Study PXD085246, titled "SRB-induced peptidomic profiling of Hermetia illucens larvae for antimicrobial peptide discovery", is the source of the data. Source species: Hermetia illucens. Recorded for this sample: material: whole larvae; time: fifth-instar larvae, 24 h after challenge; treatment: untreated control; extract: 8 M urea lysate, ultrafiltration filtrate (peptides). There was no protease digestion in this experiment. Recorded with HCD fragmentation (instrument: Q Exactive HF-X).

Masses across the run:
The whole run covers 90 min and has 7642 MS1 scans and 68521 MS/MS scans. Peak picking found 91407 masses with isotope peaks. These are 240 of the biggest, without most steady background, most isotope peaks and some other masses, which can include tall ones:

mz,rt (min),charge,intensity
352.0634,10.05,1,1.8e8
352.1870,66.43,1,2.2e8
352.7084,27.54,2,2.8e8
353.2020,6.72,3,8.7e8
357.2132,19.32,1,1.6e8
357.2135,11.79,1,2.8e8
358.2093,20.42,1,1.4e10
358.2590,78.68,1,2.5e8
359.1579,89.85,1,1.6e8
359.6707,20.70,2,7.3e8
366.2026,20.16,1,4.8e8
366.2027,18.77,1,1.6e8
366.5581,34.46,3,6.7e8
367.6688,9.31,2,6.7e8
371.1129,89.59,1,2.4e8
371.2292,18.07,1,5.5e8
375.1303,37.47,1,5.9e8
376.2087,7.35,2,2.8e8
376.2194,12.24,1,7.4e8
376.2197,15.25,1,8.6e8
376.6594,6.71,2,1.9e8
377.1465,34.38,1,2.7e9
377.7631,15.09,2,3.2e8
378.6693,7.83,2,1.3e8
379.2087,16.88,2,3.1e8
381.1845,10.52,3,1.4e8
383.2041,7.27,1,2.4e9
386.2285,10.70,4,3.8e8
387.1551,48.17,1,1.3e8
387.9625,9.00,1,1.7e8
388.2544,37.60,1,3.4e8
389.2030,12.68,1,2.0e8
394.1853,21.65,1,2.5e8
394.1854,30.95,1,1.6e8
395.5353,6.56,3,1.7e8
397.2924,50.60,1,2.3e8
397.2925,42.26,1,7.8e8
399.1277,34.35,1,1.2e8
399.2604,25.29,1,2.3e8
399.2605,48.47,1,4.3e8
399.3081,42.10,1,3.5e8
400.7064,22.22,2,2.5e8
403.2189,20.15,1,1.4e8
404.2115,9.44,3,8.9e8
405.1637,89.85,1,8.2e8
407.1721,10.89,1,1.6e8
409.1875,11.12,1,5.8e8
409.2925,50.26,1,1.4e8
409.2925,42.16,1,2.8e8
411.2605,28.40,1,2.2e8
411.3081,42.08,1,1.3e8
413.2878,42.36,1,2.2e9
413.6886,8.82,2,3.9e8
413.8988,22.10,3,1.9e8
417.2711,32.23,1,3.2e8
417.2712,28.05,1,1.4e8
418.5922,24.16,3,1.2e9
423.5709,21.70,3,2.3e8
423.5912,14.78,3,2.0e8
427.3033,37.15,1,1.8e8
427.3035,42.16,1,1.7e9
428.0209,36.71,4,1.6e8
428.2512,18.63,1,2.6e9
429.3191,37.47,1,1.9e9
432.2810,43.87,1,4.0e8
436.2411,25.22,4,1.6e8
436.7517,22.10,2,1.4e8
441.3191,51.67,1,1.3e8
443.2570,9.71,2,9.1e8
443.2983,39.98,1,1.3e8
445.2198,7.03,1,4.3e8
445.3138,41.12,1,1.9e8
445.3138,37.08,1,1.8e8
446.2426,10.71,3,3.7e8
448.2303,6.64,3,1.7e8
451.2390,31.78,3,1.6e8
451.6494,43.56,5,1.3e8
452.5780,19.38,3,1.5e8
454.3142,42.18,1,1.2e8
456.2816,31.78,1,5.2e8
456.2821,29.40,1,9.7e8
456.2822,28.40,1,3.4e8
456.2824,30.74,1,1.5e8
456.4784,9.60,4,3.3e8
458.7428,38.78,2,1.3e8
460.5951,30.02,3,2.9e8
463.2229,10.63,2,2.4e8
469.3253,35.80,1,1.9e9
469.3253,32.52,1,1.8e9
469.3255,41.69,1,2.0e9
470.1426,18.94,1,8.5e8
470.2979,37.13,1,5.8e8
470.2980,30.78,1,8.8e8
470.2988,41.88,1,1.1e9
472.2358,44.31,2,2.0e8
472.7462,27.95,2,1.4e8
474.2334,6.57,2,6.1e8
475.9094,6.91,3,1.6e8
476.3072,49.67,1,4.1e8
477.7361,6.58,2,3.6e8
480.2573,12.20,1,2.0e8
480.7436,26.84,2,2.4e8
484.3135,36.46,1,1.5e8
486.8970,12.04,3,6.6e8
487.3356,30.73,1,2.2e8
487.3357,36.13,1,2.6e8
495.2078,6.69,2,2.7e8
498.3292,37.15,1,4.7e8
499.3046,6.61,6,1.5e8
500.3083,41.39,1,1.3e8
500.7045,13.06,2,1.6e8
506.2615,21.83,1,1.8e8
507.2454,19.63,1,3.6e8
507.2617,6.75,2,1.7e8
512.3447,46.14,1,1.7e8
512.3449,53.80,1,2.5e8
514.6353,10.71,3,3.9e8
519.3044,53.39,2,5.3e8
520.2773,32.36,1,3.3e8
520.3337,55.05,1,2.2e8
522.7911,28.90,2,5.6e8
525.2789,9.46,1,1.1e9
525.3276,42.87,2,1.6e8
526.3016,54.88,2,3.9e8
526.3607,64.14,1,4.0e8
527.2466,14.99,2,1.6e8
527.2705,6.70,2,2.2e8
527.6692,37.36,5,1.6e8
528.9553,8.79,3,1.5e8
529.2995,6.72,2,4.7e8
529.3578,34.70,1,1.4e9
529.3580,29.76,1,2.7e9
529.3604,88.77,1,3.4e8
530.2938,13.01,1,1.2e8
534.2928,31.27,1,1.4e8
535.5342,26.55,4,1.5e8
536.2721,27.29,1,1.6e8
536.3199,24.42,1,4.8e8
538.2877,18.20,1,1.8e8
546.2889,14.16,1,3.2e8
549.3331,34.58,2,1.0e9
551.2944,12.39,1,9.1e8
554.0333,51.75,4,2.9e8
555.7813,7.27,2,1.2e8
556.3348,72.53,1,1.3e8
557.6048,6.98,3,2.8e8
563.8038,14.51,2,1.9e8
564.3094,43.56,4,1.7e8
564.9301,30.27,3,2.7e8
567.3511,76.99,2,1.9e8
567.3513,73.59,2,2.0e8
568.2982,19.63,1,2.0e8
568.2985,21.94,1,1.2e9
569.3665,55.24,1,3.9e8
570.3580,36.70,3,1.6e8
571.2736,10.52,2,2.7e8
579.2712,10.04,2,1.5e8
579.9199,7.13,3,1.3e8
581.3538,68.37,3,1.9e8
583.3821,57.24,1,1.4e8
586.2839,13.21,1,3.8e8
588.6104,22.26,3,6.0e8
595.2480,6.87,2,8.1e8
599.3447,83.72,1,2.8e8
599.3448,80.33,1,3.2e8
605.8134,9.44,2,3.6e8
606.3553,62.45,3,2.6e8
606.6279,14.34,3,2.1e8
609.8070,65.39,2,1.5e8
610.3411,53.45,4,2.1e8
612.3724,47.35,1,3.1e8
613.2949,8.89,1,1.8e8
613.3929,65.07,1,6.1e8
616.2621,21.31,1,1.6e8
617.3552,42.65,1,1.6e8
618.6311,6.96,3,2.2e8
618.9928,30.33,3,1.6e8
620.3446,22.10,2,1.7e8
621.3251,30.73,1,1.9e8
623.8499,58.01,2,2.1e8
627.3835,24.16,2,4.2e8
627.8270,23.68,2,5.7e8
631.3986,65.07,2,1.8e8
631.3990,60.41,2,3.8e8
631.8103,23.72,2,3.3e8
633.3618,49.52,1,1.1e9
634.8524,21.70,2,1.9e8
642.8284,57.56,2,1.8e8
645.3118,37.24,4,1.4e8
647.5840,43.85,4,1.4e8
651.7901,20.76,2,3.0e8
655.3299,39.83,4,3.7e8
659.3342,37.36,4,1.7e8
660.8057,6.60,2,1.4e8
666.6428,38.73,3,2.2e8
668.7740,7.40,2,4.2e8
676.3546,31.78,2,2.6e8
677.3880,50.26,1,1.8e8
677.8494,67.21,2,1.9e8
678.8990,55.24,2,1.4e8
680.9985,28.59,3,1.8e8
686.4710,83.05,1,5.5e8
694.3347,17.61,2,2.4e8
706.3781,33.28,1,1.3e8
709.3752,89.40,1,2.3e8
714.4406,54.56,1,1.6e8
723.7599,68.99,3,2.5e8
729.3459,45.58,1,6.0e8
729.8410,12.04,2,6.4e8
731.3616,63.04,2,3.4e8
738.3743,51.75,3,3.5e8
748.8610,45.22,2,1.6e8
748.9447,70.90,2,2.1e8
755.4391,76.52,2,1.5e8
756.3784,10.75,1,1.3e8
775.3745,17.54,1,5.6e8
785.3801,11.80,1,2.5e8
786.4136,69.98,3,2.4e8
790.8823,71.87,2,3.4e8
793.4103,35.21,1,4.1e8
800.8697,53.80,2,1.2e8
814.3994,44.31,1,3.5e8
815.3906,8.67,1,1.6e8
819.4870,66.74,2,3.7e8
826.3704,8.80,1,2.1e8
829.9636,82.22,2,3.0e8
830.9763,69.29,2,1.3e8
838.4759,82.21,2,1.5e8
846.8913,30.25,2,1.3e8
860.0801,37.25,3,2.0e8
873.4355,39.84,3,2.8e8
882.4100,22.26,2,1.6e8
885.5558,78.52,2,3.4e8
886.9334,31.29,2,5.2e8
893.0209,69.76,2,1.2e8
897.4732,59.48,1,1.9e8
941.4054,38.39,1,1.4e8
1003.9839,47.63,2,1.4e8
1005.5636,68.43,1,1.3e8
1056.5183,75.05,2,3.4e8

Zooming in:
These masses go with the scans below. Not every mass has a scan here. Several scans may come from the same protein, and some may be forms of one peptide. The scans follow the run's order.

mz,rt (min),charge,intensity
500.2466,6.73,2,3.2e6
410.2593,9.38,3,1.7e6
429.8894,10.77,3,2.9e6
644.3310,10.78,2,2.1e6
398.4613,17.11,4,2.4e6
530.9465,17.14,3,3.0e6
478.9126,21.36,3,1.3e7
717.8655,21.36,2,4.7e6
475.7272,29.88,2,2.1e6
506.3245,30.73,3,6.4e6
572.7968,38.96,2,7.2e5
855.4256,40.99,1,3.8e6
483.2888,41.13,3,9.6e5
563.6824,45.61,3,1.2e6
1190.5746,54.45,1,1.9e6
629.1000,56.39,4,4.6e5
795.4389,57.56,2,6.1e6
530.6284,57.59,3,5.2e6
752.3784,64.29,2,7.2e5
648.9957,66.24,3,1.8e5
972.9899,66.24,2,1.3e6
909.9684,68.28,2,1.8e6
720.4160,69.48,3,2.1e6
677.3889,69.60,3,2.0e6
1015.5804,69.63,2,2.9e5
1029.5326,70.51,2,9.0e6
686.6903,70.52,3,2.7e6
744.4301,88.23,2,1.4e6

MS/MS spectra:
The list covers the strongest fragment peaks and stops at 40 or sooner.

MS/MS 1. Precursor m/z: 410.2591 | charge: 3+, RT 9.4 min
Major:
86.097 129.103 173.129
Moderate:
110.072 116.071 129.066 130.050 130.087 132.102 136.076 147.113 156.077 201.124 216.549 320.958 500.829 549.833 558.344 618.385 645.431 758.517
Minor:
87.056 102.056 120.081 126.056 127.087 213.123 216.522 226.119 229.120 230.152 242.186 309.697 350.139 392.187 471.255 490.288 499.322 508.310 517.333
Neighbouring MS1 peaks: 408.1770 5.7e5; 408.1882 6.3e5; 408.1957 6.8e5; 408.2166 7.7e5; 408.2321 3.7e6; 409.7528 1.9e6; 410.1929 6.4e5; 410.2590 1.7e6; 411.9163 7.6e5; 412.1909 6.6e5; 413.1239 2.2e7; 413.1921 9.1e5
Interpretation: IDNKIKELKK - 0.99
Source protein: Uncharacterized protein (HERILL_LOCUS6130, A0A7R8UM02)
Assignments:
m/z 86.097: L/I immonium
m/z 87.056: N immonium
m/z 102.056: E immonium
m/z 129.103: y1-H2O
m/z 130.087: y1-NH3
m/z 147.113: y1
m/z 201.124: a2
m/z 229.120: b2
m/z 242.186: int. KI
m/z 471.255: b4
m/z 499.322: y4-H2O
m/z 500.829: y8++
m/z 517.333: y4
m/z 549.833: y9-NH3++
m/z 558.344: y9++
m/z 645.431: y5
m/z 758.517: y6

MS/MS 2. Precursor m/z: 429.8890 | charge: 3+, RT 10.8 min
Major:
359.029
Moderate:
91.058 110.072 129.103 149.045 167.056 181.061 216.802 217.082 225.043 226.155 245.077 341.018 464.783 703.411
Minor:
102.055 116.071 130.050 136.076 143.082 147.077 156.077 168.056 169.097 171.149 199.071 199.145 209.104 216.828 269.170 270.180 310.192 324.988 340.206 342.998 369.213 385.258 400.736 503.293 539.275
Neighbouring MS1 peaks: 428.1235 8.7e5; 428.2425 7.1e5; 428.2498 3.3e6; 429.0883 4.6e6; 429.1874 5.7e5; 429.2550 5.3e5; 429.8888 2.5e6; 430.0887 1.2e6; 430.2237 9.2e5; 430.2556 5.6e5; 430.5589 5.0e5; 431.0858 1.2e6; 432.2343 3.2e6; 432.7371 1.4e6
Interpretation: DEDPKSLAREK - 0.90
Source protein: Lipase domain-containing protein (HERILL_LOCUS2620, A0A7R8UG51)
Assignments:
m/z 102.055: E immonium
m/z 129.103: y1-H2O
m/z 217.082: a2
m/z 245.077: b2
m/z 310.192: y8+++
m/z 464.783: y8++
m/z 503.293: y4
m/z 703.411: y6

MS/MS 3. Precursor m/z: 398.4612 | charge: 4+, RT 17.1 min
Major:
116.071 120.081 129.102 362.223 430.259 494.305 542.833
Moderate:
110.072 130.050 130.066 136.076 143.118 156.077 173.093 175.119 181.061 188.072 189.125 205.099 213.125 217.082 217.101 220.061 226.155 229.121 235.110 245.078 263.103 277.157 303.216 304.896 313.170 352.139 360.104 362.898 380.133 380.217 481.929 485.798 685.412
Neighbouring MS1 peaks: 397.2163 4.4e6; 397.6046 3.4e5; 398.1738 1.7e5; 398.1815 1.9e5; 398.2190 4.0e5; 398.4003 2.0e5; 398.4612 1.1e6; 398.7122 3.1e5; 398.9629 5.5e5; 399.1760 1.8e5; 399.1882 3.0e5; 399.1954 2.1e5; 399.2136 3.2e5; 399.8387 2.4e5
Interpretation: FDEDPKSLAREKR - 0.95
Source protein: Lipase domain-containing protein (HERILL_LOCUS2620, A0A7R8UG51)
Assignments:
m/z 120.081: F immonium
m/z 175.119: y1
m/z 217.082: int. DE-CO
m/z 226.155: int. PK
m/z 235.110: a2
m/z 245.078: int. DE
m/z 263.103: b2
m/z 303.216: y2
m/z 360.104: int. DED
m/z 362.223: y9+++
m/z 430.259: y7++
m/z 481.929: y12+++
m/z 485.798: y8-NH3++
m/z 494.305: y8++
m/z 542.833: y9++

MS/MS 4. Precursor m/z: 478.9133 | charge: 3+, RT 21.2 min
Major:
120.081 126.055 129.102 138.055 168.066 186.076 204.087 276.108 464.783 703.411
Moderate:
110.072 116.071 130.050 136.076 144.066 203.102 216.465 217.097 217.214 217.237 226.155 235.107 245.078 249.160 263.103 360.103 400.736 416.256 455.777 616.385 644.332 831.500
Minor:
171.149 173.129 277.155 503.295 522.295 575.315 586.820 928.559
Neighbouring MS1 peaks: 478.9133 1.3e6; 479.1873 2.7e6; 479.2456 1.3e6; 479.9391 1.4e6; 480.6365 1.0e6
Compared with scan 2, this peptide measures about 147.07 Da heavier. The peaks in common include that scan's y4, y6 and y8++.
Interpretation: FDEDPKSLAREK - 0.99
Source protein: Lipase domain-containing protein (HERILL_LOCUS2620, A0A7R8UG51)
Assignments:
m/z 120.081: F immonium
m/z 129.102: y1-H2O
m/z 235.107: a2
m/z 263.103: b2
m/z 360.103: int. DED
m/z 416.256: y7++
m/z 455.777: y8-H2O++
m/z 464.783: y8++
m/z 503.295: y4
m/z 522.295: y9++
m/z 586.820: y10++
m/z 616.385: y5
m/z 644.332: y11++
m/z 703.411: y6
m/z 831.500: y7
m/z 928.559: y8

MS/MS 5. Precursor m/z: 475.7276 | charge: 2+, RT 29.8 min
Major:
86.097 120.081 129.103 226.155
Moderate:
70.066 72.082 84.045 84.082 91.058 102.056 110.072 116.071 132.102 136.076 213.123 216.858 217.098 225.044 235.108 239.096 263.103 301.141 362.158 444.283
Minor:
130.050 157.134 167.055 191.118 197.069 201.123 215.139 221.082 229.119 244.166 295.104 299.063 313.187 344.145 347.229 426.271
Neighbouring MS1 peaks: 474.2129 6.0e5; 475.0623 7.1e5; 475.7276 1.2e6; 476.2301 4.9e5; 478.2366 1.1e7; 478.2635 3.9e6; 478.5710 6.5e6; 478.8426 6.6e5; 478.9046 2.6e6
Compared with scan 4, the neutral mass is about 484.28 Da lighter. Shared peaks include scan 4's b2. Moved by the same mass: scan 4's y7 to 347.229 (y3 here), y8 to 444.283 (y4 here).
Interpretation: FDEDPKSL - 0.95
Source protein: Lipase domain-containing protein (HERILL_LOCUS2620, A0A7R8UG51)
Assignments:
m/z 70.066: P immonium
m/z 84.045: E-H2O immonium
m/z 84.082: K-NH3 immonium
m/z 86.097: L/I immonium
m/z 102.056: E immonium
m/z 120.081: F immonium
m/z 132.102: y1
m/z 201.123: y2-H2O
m/z 226.155: int. PK
m/z 235.108: a2
m/z 263.103: b2
m/z 313.187: int. PKS
m/z 347.229: y3
m/z 426.271: y4-H2O
m/z 444.283: y4

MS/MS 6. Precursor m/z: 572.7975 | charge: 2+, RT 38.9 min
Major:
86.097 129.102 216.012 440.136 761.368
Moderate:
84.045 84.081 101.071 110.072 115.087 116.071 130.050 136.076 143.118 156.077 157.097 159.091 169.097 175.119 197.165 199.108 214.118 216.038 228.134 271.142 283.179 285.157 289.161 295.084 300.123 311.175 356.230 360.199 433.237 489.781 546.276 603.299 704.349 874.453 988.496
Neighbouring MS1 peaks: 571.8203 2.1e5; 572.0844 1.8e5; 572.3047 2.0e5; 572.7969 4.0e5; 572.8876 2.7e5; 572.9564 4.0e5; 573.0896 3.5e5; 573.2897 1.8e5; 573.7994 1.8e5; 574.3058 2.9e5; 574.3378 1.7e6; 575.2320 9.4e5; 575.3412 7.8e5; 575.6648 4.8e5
Interpretation: GVGGLGTGWAGGR - 0.99
Source protein: Uncharacterized protein (HERILL_LOCUS4201, A0A7R8YQ76)
Assignments:
m/z 86.097: L/I immonium
m/z 129.102: a2
m/z 157.097: b2
m/z 159.091: W immonium
m/z 175.119: y1
m/z 214.118: b3
m/z 228.134: int. GGL
m/z 271.142: b4
m/z 285.157: int. GGLG
m/z 289.161: y3
m/z 360.199: y4
m/z 546.276: y5
m/z 603.299: y6
m/z 704.349: y7
m/z 761.368: y8
m/z 874.453: y9
m/z 988.496: y11

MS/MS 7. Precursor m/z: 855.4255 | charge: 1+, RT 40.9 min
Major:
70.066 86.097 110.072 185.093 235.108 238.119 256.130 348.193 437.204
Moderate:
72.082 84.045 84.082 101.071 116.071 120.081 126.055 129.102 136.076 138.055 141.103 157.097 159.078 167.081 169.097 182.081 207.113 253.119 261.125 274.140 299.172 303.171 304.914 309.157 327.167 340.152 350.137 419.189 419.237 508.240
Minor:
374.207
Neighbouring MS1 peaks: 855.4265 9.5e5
Interpretation: AYIAPSAY - 0.95
Source protein: Uncharacterized protein (HERILL_LOCUS4693, A0A7R8UJ40)
Assignments:
m/z 70.066: P immonium
m/z 86.097: L/I immonium
m/z 136.076: Y immonium
m/z 141.103: int. AP-CO
m/z 157.097: int. PS-CO
m/z 159.078: int. SA
m/z 167.081: int. PS-H2O
m/z 169.097: int. AP
m/z 182.081: y1
m/z 185.093: int. PS
m/z 207.113: a2
m/z 235.108: b2
m/z 238.119: int. APS-H2O
m/z 253.119: y2
m/z 256.130: int. APS
m/z 327.167: int. APSA
m/z 340.152: y3
m/z 348.193: b3
m/z 419.189: y4-H2O
m/z 437.204: y4
m/z 508.240: y5

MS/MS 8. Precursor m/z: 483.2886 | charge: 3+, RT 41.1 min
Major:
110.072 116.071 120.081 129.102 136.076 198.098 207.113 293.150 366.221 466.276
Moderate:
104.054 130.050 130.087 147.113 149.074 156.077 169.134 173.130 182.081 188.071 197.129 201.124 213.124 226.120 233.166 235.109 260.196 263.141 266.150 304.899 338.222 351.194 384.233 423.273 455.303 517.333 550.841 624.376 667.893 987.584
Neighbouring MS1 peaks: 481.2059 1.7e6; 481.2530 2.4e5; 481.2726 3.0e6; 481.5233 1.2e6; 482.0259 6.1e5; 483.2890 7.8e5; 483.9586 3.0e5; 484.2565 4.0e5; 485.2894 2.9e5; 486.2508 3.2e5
Interpretation: ISFIDNKIKELK - 0.99
Source protein: Uncharacterized protein (HERILL_LOCUS6130, A0A7R8UM02)
Assignments:
m/z 120.081: F immonium
m/z 129.102: y1-H2O
m/z 130.087: y1-NH3
m/z 147.113: y1
m/z 173.130: a2
m/z 201.124: b2
m/z 260.196: y2
m/z 517.333: y4
m/z 550.841: y9++
m/z 624.376: y10++
m/z 667.893: y11++
m/z 987.584: y8

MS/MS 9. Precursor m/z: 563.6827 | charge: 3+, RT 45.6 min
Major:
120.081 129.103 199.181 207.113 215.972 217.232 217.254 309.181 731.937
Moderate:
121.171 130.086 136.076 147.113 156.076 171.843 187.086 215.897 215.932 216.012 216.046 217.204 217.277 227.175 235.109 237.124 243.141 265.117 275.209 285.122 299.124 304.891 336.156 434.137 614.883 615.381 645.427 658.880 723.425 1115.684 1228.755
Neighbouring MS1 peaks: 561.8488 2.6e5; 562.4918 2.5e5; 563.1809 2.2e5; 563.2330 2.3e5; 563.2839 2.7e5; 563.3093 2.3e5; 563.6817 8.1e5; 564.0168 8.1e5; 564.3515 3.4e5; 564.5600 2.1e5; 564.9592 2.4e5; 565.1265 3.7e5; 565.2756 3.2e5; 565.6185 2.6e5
Interpretation: LISFIDNKIKELKK - 0.90
Source protein: Uncharacterized protein (HERILL_LOCUS6130, A0A7R8UM02)
Assignments:
m/z 120.081: F immonium
m/z 129.103: y1-H2O
m/z 130.086: y1-NH3
m/z 147.113: y1
m/z 199.181: a2
m/z 227.175: b2
m/z 275.209: y2
m/z 614.883: y10++
m/z 645.427: y5
m/z 723.425: y12-NH3++
m/z 731.937: y12++
m/z 1115.684: y9
m/z 1228.755: y10

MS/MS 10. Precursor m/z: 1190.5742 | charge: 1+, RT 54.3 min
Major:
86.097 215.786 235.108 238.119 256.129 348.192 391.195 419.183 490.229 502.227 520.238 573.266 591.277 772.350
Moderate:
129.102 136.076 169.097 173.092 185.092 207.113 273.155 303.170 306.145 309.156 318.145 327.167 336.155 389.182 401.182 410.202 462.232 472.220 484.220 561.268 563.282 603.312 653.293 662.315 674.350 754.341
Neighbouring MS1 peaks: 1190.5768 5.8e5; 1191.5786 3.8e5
Compared with scan 7, this peptide measures about 335.15 Da heavier. Shared peaks include scan 7's b2 and b3. Shifted by that mass: that scan's y4 to 772.350 (y7 here).
Interpretation: AYIAPSAYTAY - 0.99
Source protein: Uncharacterized protein (HERILL_LOCUS4693, A0A7R8UJ40)
Assignments:
m/z 86.097: L/I immonium
m/z 136.076: Y immonium
m/z 207.113: a2
m/z 235.108: b2
m/z 238.119: int. APS-H2O
m/z 256.129: int. APS
m/z 327.167: int. APSA
m/z 336.155: y3-H2O
m/z 348.192: b3
m/z 520.238: int. PSAYT
m/z 591.277: int. PSAYTA
m/z 603.312: b6
m/z 674.350: b7
m/z 754.341: y7-H2O
m/z 772.350: y7

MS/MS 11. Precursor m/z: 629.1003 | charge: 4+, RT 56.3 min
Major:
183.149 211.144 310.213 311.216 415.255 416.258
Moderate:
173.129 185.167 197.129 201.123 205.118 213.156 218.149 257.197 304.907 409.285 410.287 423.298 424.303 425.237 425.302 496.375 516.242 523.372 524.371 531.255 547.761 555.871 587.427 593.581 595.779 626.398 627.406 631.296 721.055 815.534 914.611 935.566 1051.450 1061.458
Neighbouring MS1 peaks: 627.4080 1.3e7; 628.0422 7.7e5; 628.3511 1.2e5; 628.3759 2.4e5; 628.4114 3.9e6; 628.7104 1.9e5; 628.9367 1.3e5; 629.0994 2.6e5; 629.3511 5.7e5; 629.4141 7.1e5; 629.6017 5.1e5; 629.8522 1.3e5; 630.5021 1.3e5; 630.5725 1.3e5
Interpretation: AAPITTAFHGSYDAPVVEVLKKKA - 0.90
Source protein: Uncharacterized protein (HERILL_LOCUS4693, A0A7R8UJ40)
Assignments:
m/z 201.123: y2-NH3
m/z 218.149: y2
m/z 555.871: y10++
m/z 587.427: y5
m/z 593.581: y22++++
m/z 721.055: y20+++
m/z 815.534: y7
m/z 914.611: y8

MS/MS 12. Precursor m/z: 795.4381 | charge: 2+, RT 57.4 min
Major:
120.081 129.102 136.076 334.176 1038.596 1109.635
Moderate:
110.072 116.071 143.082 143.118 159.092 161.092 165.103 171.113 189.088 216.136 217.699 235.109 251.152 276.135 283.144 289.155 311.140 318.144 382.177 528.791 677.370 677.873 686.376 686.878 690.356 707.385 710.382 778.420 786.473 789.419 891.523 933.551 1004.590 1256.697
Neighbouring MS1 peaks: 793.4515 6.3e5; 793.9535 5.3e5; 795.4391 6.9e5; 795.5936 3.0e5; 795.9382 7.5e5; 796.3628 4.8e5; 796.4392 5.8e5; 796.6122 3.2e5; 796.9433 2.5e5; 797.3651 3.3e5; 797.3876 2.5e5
Interpretation: VAYFAFSTRSKLLS - 0.90
Source protein: Translocon-associated protein subunit delta (HERILL_LOCUS7041, A0A7R8UP70)
Assignments:
m/z 120.081: F immonium
m/z 136.076: Y immonium
m/z 143.118: a2
m/z 161.092: int. ST-CO
m/z 171.113: b2
m/z 189.088: int. ST
m/z 216.136: int. SK
m/z 235.109: int. AY
m/z 283.144: int. YF-CO
m/z 311.140: int. YF
m/z 334.176: b3
m/z 382.177: int. AYF
m/z 677.370: b12-H2O++
m/z 677.873: b12-H2O++ M+1
m/z 686.376: b12++
m/z 686.878: b12++ M+1
m/z 710.382: y12++
m/z 891.523: y8
m/z 1038.596: y9
m/z 1109.635: y10
m/z 1256.697: y11

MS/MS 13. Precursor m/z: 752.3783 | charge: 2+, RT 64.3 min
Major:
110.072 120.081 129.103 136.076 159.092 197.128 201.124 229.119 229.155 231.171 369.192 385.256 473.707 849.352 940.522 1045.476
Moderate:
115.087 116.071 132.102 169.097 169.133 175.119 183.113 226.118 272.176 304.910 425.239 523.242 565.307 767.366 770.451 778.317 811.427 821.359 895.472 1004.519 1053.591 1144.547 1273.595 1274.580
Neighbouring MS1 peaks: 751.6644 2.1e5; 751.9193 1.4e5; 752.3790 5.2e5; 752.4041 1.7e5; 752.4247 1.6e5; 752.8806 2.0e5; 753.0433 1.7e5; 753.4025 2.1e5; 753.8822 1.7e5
Interpretation: AFHGSYDAPVVEVL - 0.99
Source protein: Uncharacterized protein (HERILL_LOCUS4693, A0A7R8UJ40)
Assignments:
m/z 110.072: H immonium
m/z 120.081: F immonium
m/z 132.102: y1
m/z 136.076: Y immonium
m/z 169.097: int. AP
m/z 169.133: int. PV-CO
m/z 197.128: int. PV
m/z 201.124: int. VE-CO
m/z 229.119: int. VE
m/z 231.171: y2
m/z 425.239: int. PVVE
m/z 473.707: b9++
m/z 523.242: b10++
m/z 778.317: b7
m/z 821.359: a8
m/z 849.352: b8
m/z 1045.476: b10
m/z 1144.547: b11
m/z 1273.595: b12

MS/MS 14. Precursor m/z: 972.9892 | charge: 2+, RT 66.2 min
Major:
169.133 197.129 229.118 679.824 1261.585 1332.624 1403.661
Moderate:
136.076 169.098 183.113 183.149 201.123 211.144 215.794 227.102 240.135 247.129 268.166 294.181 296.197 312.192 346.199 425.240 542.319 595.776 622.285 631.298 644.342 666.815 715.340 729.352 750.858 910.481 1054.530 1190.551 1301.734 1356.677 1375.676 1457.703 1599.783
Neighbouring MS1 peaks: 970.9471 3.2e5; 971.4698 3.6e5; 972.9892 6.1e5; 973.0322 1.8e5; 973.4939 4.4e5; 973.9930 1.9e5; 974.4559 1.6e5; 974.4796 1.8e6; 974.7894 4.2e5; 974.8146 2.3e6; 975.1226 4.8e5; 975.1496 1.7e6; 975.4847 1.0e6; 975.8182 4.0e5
Interpretation: AAPITTAFHGSYDAPVVEV - 0.90
Source protein: Uncharacterized protein (HERILL_LOCUS4693, A0A7R8UJ40)
Assignments:
m/z 136.076: Y immonium
m/z 229.118: y2-H2O
m/z 240.135: b3
m/z 247.129: y2
m/z 268.166: int. APV
m/z 294.181: int. PIT-H2O
m/z 296.197: int. PVV
m/z 312.192: int. PIT
m/z 346.199: y3
m/z 425.240: int. PVVE
m/z 542.319: y5
m/z 666.815: b13++
m/z 750.858: b15++
m/z 910.481: b9
m/z 1054.530: b11
m/z 1332.624: b13
m/z 1403.661: b14
m/z 1599.783: b16

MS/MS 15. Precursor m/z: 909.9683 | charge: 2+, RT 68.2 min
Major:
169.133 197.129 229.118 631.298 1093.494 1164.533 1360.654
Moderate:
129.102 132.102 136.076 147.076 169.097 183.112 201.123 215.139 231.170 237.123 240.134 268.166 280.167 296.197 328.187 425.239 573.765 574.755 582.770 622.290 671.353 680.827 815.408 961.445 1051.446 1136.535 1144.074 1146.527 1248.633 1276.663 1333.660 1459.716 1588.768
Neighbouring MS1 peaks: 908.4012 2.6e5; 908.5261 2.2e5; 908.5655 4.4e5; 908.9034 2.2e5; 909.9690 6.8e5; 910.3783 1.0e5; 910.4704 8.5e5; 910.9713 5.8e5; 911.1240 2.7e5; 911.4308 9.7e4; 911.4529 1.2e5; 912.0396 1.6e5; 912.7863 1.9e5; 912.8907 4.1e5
Compared with scan 13, the neutral mass is about 315.18 Da heavier. Recurring here: scan 13's y1 and y2. Shifted by that mass, divided by the ion's charge: that scan's b7 to 1093.494 (b10 here), b8 to 1164.533 (b11 here), b9++ to 631.298 (b12++ here), b10 to 1360.654 (b13 here), b10++ to 680.827 (b13++ here).
Interpretation: ITTAFHGSYDAPVVEVL - 0.98
Source protein: Uncharacterized protein (HERILL_LOCUS4693, A0A7R8UJ40)
Assignments:
m/z 132.102: y1
m/z 136.076: Y immonium
m/z 169.097: int. AP
m/z 197.129: b2-H2O
m/z 201.123: int. VE-CO
m/z 215.139: b2
m/z 229.118: int. VE
m/z 231.170: y2
m/z 268.166: int. APV
m/z 296.197: int. PVV
m/z 328.187: int. VVE
m/z 425.239: int. PVVE
m/z 573.765: b11-H2O++
m/z 582.770: b11++
m/z 622.290: b12-H2O++
m/z 631.298: b12++
m/z 671.353: b6
m/z 680.827: b13++
m/z 815.408: b8
m/z 1093.494: b10
m/z 1136.535: a11
m/z 1146.527: b11-H2O
m/z 1164.533: b11
m/z 1360.654: b13
m/z 1459.716: b14
m/z 1588.768: b15

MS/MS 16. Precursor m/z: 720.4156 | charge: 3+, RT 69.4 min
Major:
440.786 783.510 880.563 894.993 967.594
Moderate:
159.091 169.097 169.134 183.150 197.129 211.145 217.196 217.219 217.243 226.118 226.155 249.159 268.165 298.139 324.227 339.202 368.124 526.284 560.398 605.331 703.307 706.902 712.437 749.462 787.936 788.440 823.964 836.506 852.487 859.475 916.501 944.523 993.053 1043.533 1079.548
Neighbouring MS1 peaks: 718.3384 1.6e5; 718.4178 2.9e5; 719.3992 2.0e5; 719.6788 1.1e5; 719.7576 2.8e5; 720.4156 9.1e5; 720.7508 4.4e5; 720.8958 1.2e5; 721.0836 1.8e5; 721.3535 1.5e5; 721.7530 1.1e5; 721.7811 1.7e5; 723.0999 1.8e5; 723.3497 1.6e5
Interpretation: PKPILYGM[+15.9949]YLSPPVRSVLL - 0.90
Source protein: Uncharacterized protein (HERILL_LOCUS6130, A0A7R8UM02)
Assignments:
m/z 169.134: int. PV-CO
m/z 183.150: int. PI-CO
m/z 197.129: int. PV
m/z 211.145: int. PI
m/z 226.155: b2
m/z 324.227: int. PIL
m/z 440.786: y8++
m/z 712.437: b6
m/z 783.510: y7
m/z 880.563: y8
m/z 916.501: b8
m/z 967.594: y9
m/z 1079.548: b9

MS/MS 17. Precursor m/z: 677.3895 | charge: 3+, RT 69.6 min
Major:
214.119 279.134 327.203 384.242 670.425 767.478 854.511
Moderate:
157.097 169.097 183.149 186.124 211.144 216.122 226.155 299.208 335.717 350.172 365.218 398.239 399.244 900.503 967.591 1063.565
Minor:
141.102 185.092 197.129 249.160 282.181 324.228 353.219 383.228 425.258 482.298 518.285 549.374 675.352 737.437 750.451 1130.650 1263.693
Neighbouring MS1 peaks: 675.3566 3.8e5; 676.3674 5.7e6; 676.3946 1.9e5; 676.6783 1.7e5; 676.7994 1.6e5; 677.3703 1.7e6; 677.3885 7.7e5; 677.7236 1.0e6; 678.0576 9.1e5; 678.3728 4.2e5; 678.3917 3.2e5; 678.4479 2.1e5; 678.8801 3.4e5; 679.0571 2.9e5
Interpretation: PKPILYGMYLSPPVRSVL - 0.90
Source protein: Uncharacterized protein (HERILL_LOCUS6130, A0A7R8UM02)
Assignments:
m/z 157.097: int. SP-CO
m/z 183.149: int. PI-CO
m/z 185.092: int. SP
m/z 197.129: int. PV
m/z 211.144: int. PI
m/z 226.155: b2
m/z 324.228: int. PIL
m/z 327.203: y6-NH3++
m/z 335.717: y6++
m/z 384.242: y7++
m/z 549.374: b5
m/z 670.425: y6
m/z 675.352: int. PILYGM
m/z 750.451: y7-NH3
m/z 767.478: y7
m/z 854.511: y8
m/z 900.503: b8
m/z 967.591: y9
m/z 1063.565: b9
m/z 1130.650: y10
m/z 1263.693: b11

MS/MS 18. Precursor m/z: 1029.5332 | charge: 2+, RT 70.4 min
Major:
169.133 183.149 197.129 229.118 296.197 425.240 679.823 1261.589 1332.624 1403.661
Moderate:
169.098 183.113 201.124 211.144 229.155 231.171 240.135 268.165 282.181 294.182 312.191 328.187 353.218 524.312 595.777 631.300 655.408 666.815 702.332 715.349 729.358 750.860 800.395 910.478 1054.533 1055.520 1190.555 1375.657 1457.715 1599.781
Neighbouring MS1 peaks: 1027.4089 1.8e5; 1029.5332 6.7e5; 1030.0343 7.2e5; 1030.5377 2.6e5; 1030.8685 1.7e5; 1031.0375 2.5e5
Relative to scan 14, the neutral mass is about 113.09 Da heavier. Recurring here: that scan's b3, b9, b11, b13, b13++, b14, b15++ and b16. Shifted by that mass: scan 14's y5 to 655.408 (y6 here).
Interpretation: AAPITTAFHGSYDAPVVEVL - 0.90
Source protein: Uncharacterized protein (HERILL_LOCUS4693, A0A7R8UJ40)
Assignments:
m/z 231.171: y2
m/z 240.135: b3
m/z 268.165: int. APV
m/z 282.181: int. API
m/z 294.182: int. PIT-H2O
m/z 296.197: int. PVV
m/z 312.191: int. PIT
m/z 328.187: int. VVE
m/z 353.218: b4
m/z 425.240: int. PVVE
m/z 524.312: int. PVVEV
m/z 655.408: y6
m/z 666.815: b13++
m/z 702.332: b14++
m/z 750.860: b15++
m/z 800.395: b16++
m/z 910.478: b9
m/z 1054.533: b11
m/z 1332.624: b13
m/z 1375.657: a14
m/z 1403.661: b14
m/z 1599.781: b16

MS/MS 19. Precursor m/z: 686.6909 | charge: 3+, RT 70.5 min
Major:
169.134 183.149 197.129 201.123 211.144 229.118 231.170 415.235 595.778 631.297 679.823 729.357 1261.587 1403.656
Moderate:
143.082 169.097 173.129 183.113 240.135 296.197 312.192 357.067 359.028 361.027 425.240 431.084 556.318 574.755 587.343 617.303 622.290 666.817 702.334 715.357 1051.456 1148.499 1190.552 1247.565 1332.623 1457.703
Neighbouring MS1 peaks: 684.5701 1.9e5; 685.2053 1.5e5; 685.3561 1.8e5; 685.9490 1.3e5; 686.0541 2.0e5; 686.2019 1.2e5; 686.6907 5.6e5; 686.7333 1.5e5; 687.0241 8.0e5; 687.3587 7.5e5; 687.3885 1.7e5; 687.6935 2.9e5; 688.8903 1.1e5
The same neutral mass as scan 18, in a different charge state and at about the same time. The peaks in common include scan 18's b3, b13, b13++, b14, b14++ and y2.
Interpretation: AAPITTAFHGSYDAPVVEVL - 0.90
Source protein: Uncharacterized protein (HERILL_LOCUS4693, A0A7R8UJ40)
Assignments:
m/z 143.082: b2
m/z 231.170: y2
m/z 240.135: b3
m/z 666.817: b13++
m/z 702.334: b14++
m/z 1332.623: b13
m/z 1403.656: b14

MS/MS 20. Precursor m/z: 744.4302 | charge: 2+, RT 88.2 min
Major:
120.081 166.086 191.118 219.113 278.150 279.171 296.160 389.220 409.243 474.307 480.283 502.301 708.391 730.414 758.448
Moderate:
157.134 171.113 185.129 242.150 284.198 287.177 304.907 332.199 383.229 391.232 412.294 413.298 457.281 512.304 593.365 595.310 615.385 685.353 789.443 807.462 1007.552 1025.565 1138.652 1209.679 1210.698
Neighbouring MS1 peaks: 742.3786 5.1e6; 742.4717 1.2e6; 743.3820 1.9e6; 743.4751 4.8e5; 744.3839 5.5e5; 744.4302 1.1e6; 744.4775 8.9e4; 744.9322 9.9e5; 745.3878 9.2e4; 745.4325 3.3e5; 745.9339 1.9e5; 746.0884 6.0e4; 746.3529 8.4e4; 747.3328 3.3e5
Interpretation: AFLGLLDPPTLALF - 0.99
Source protein: Lipase domain-containing protein (HERILL_LOCUS2620, A0A7R8UG51)
Assignments:
m/z 120.081: F immonium
m/z 157.134: int. LA-CO
m/z 166.086: y1
m/z 171.113: int. LG
m/z 185.129: int. LA
m/z 191.118: a2
m/z 219.113: b2
m/z 278.150: int. PPT-H2O
m/z 279.171: y2
m/z 284.198: int. LGL
m/z 296.160: int. PPT
m/z 332.199: b3
m/z 383.229: int. PTLA
m/z 389.220: b4
m/z 409.243: int. PPTL
m/z 474.307: a5
m/z 480.283: int. PPTLA
m/z 502.301: b5
m/z 593.365: int. PPTLAL
m/z 615.385: b6
m/z 730.414: b7
m/z 758.448: y7
m/z 1007.552: b10-H2O
m/z 1025.565: b10
m/z 1138.652: b11
m/z 1209.679: b12

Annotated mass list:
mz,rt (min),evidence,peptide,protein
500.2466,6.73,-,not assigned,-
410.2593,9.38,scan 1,IDNKIKELKK,Uncharacterized protein (A0A7R8UM02)
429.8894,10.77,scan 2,DEDPKSLAREK,Lipase domain-containing protein (A0A7R8UG51)
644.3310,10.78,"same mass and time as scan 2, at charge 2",DEDPKSLAREK,Lipase domain-containing protein (A0A7R8UG51)
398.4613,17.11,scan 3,FDEDPKSLAREKR,Lipase domain-containing protein (A0A7R8UG51)
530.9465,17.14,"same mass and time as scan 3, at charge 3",FDEDPKSLAREKR,Lipase domain-containing protein (A0A7R8UG51)
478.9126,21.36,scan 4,FDEDPKSLAREK,Lipase domain-containing protein (A0A7R8UG51)
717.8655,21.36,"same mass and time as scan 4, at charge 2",FDEDPKSLAREK,Lipase domain-containing protein (A0A7R8UG51)
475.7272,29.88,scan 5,FDEDPKSL,Lipase domain-containing protein (A0A7R8UG51)
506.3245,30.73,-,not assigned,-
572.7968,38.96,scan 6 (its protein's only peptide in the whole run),GVGGLGTGWAGGR,Uncharacterized protein (A0A7R8YQ76) (rests on one peptide)
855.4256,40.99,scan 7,AYIAPSAY,Uncharacterized protein (A0A7R8UJ40)
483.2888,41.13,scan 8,ISFIDNKIKELK,Uncharacterized protein (A0A7R8UM02)
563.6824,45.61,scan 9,LISFIDNKIKELKK,Uncharacterized protein (A0A7R8UM02)
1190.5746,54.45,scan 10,AYIAPSAYTAY,Uncharacterized protein (A0A7R8UJ40)
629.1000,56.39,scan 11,AAPITTAFHGSYDAPVVEVLKKKA,Uncharacterized protein (A0A7R8UJ40)
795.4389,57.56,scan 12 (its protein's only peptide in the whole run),VAYFAFSTRSKLLS,Translocon-associated protein subunit delta (A0A7R8UP70) (rests on one peptide)
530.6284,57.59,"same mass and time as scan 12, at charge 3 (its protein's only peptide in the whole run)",VAYFAFSTRSKLLS,Translocon-associated protein subunit delta (A0A7R8UP70) (rests on one peptide)
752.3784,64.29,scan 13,AFHGSYDAPVVEVL,Uncharacterized protein (A0A7R8UJ40)
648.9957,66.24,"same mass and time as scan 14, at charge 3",AAPITTAFHGSYDAPVVEV,Uncharacterized protein (A0A7R8UJ40)
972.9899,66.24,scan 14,AAPITTAFHGSYDAPVVEV,Uncharacterized protein (A0A7R8UJ40)
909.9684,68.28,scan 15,ITTAFHGSYDAPVVEVL,Uncharacterized protein (A0A7R8UJ40)
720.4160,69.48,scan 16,PKPILYGM[+15.9949]YLSPPVRSVLL,Uncharacterized protein (A0A7R8UM02)
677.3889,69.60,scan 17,PKPILYGMYLSPPVRSVL,Uncharacterized protein (A0A7R8UM02)
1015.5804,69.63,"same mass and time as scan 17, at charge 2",PKPILYGMYLSPPVRSVL,Uncharacterized protein (A0A7R8UM02)
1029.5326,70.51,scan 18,AAPITTAFHGSYDAPVVEVL,Uncharacterized protein (A0A7R8UJ40)
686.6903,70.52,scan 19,AAPITTAFHGSYDAPVVEVL,Uncharacterized protein (A0A7R8UJ40)
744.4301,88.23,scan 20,AFLGLLDPPTLALF,Lipase domain-containing protein (A0A7R8UG51)

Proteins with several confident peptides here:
- Scans 1, 8, 9, 16 and 17: 5 peptides of Uncharacterized protein (HERILL_LOCUS6130, A0A7R8UM02). These scans cover residues 2-20 and 208-221 of its 221 residues.
- Scans 2, 3, 4, 5 and 20: 5 peptides of Lipase domain-containing protein (HERILL_LOCUS2620, A0A7R8UG51). These scans cover residues 34-60 of its 342 residues.
- Scans 7, 10, 11, 13, 14, 15, 18 and 19: 7 peptides of Uncharacterized protein (HERILL_LOCUS4693, A0A7R8UJ40). These scans cover residues 17-27 and 72-95 of its 97 residues.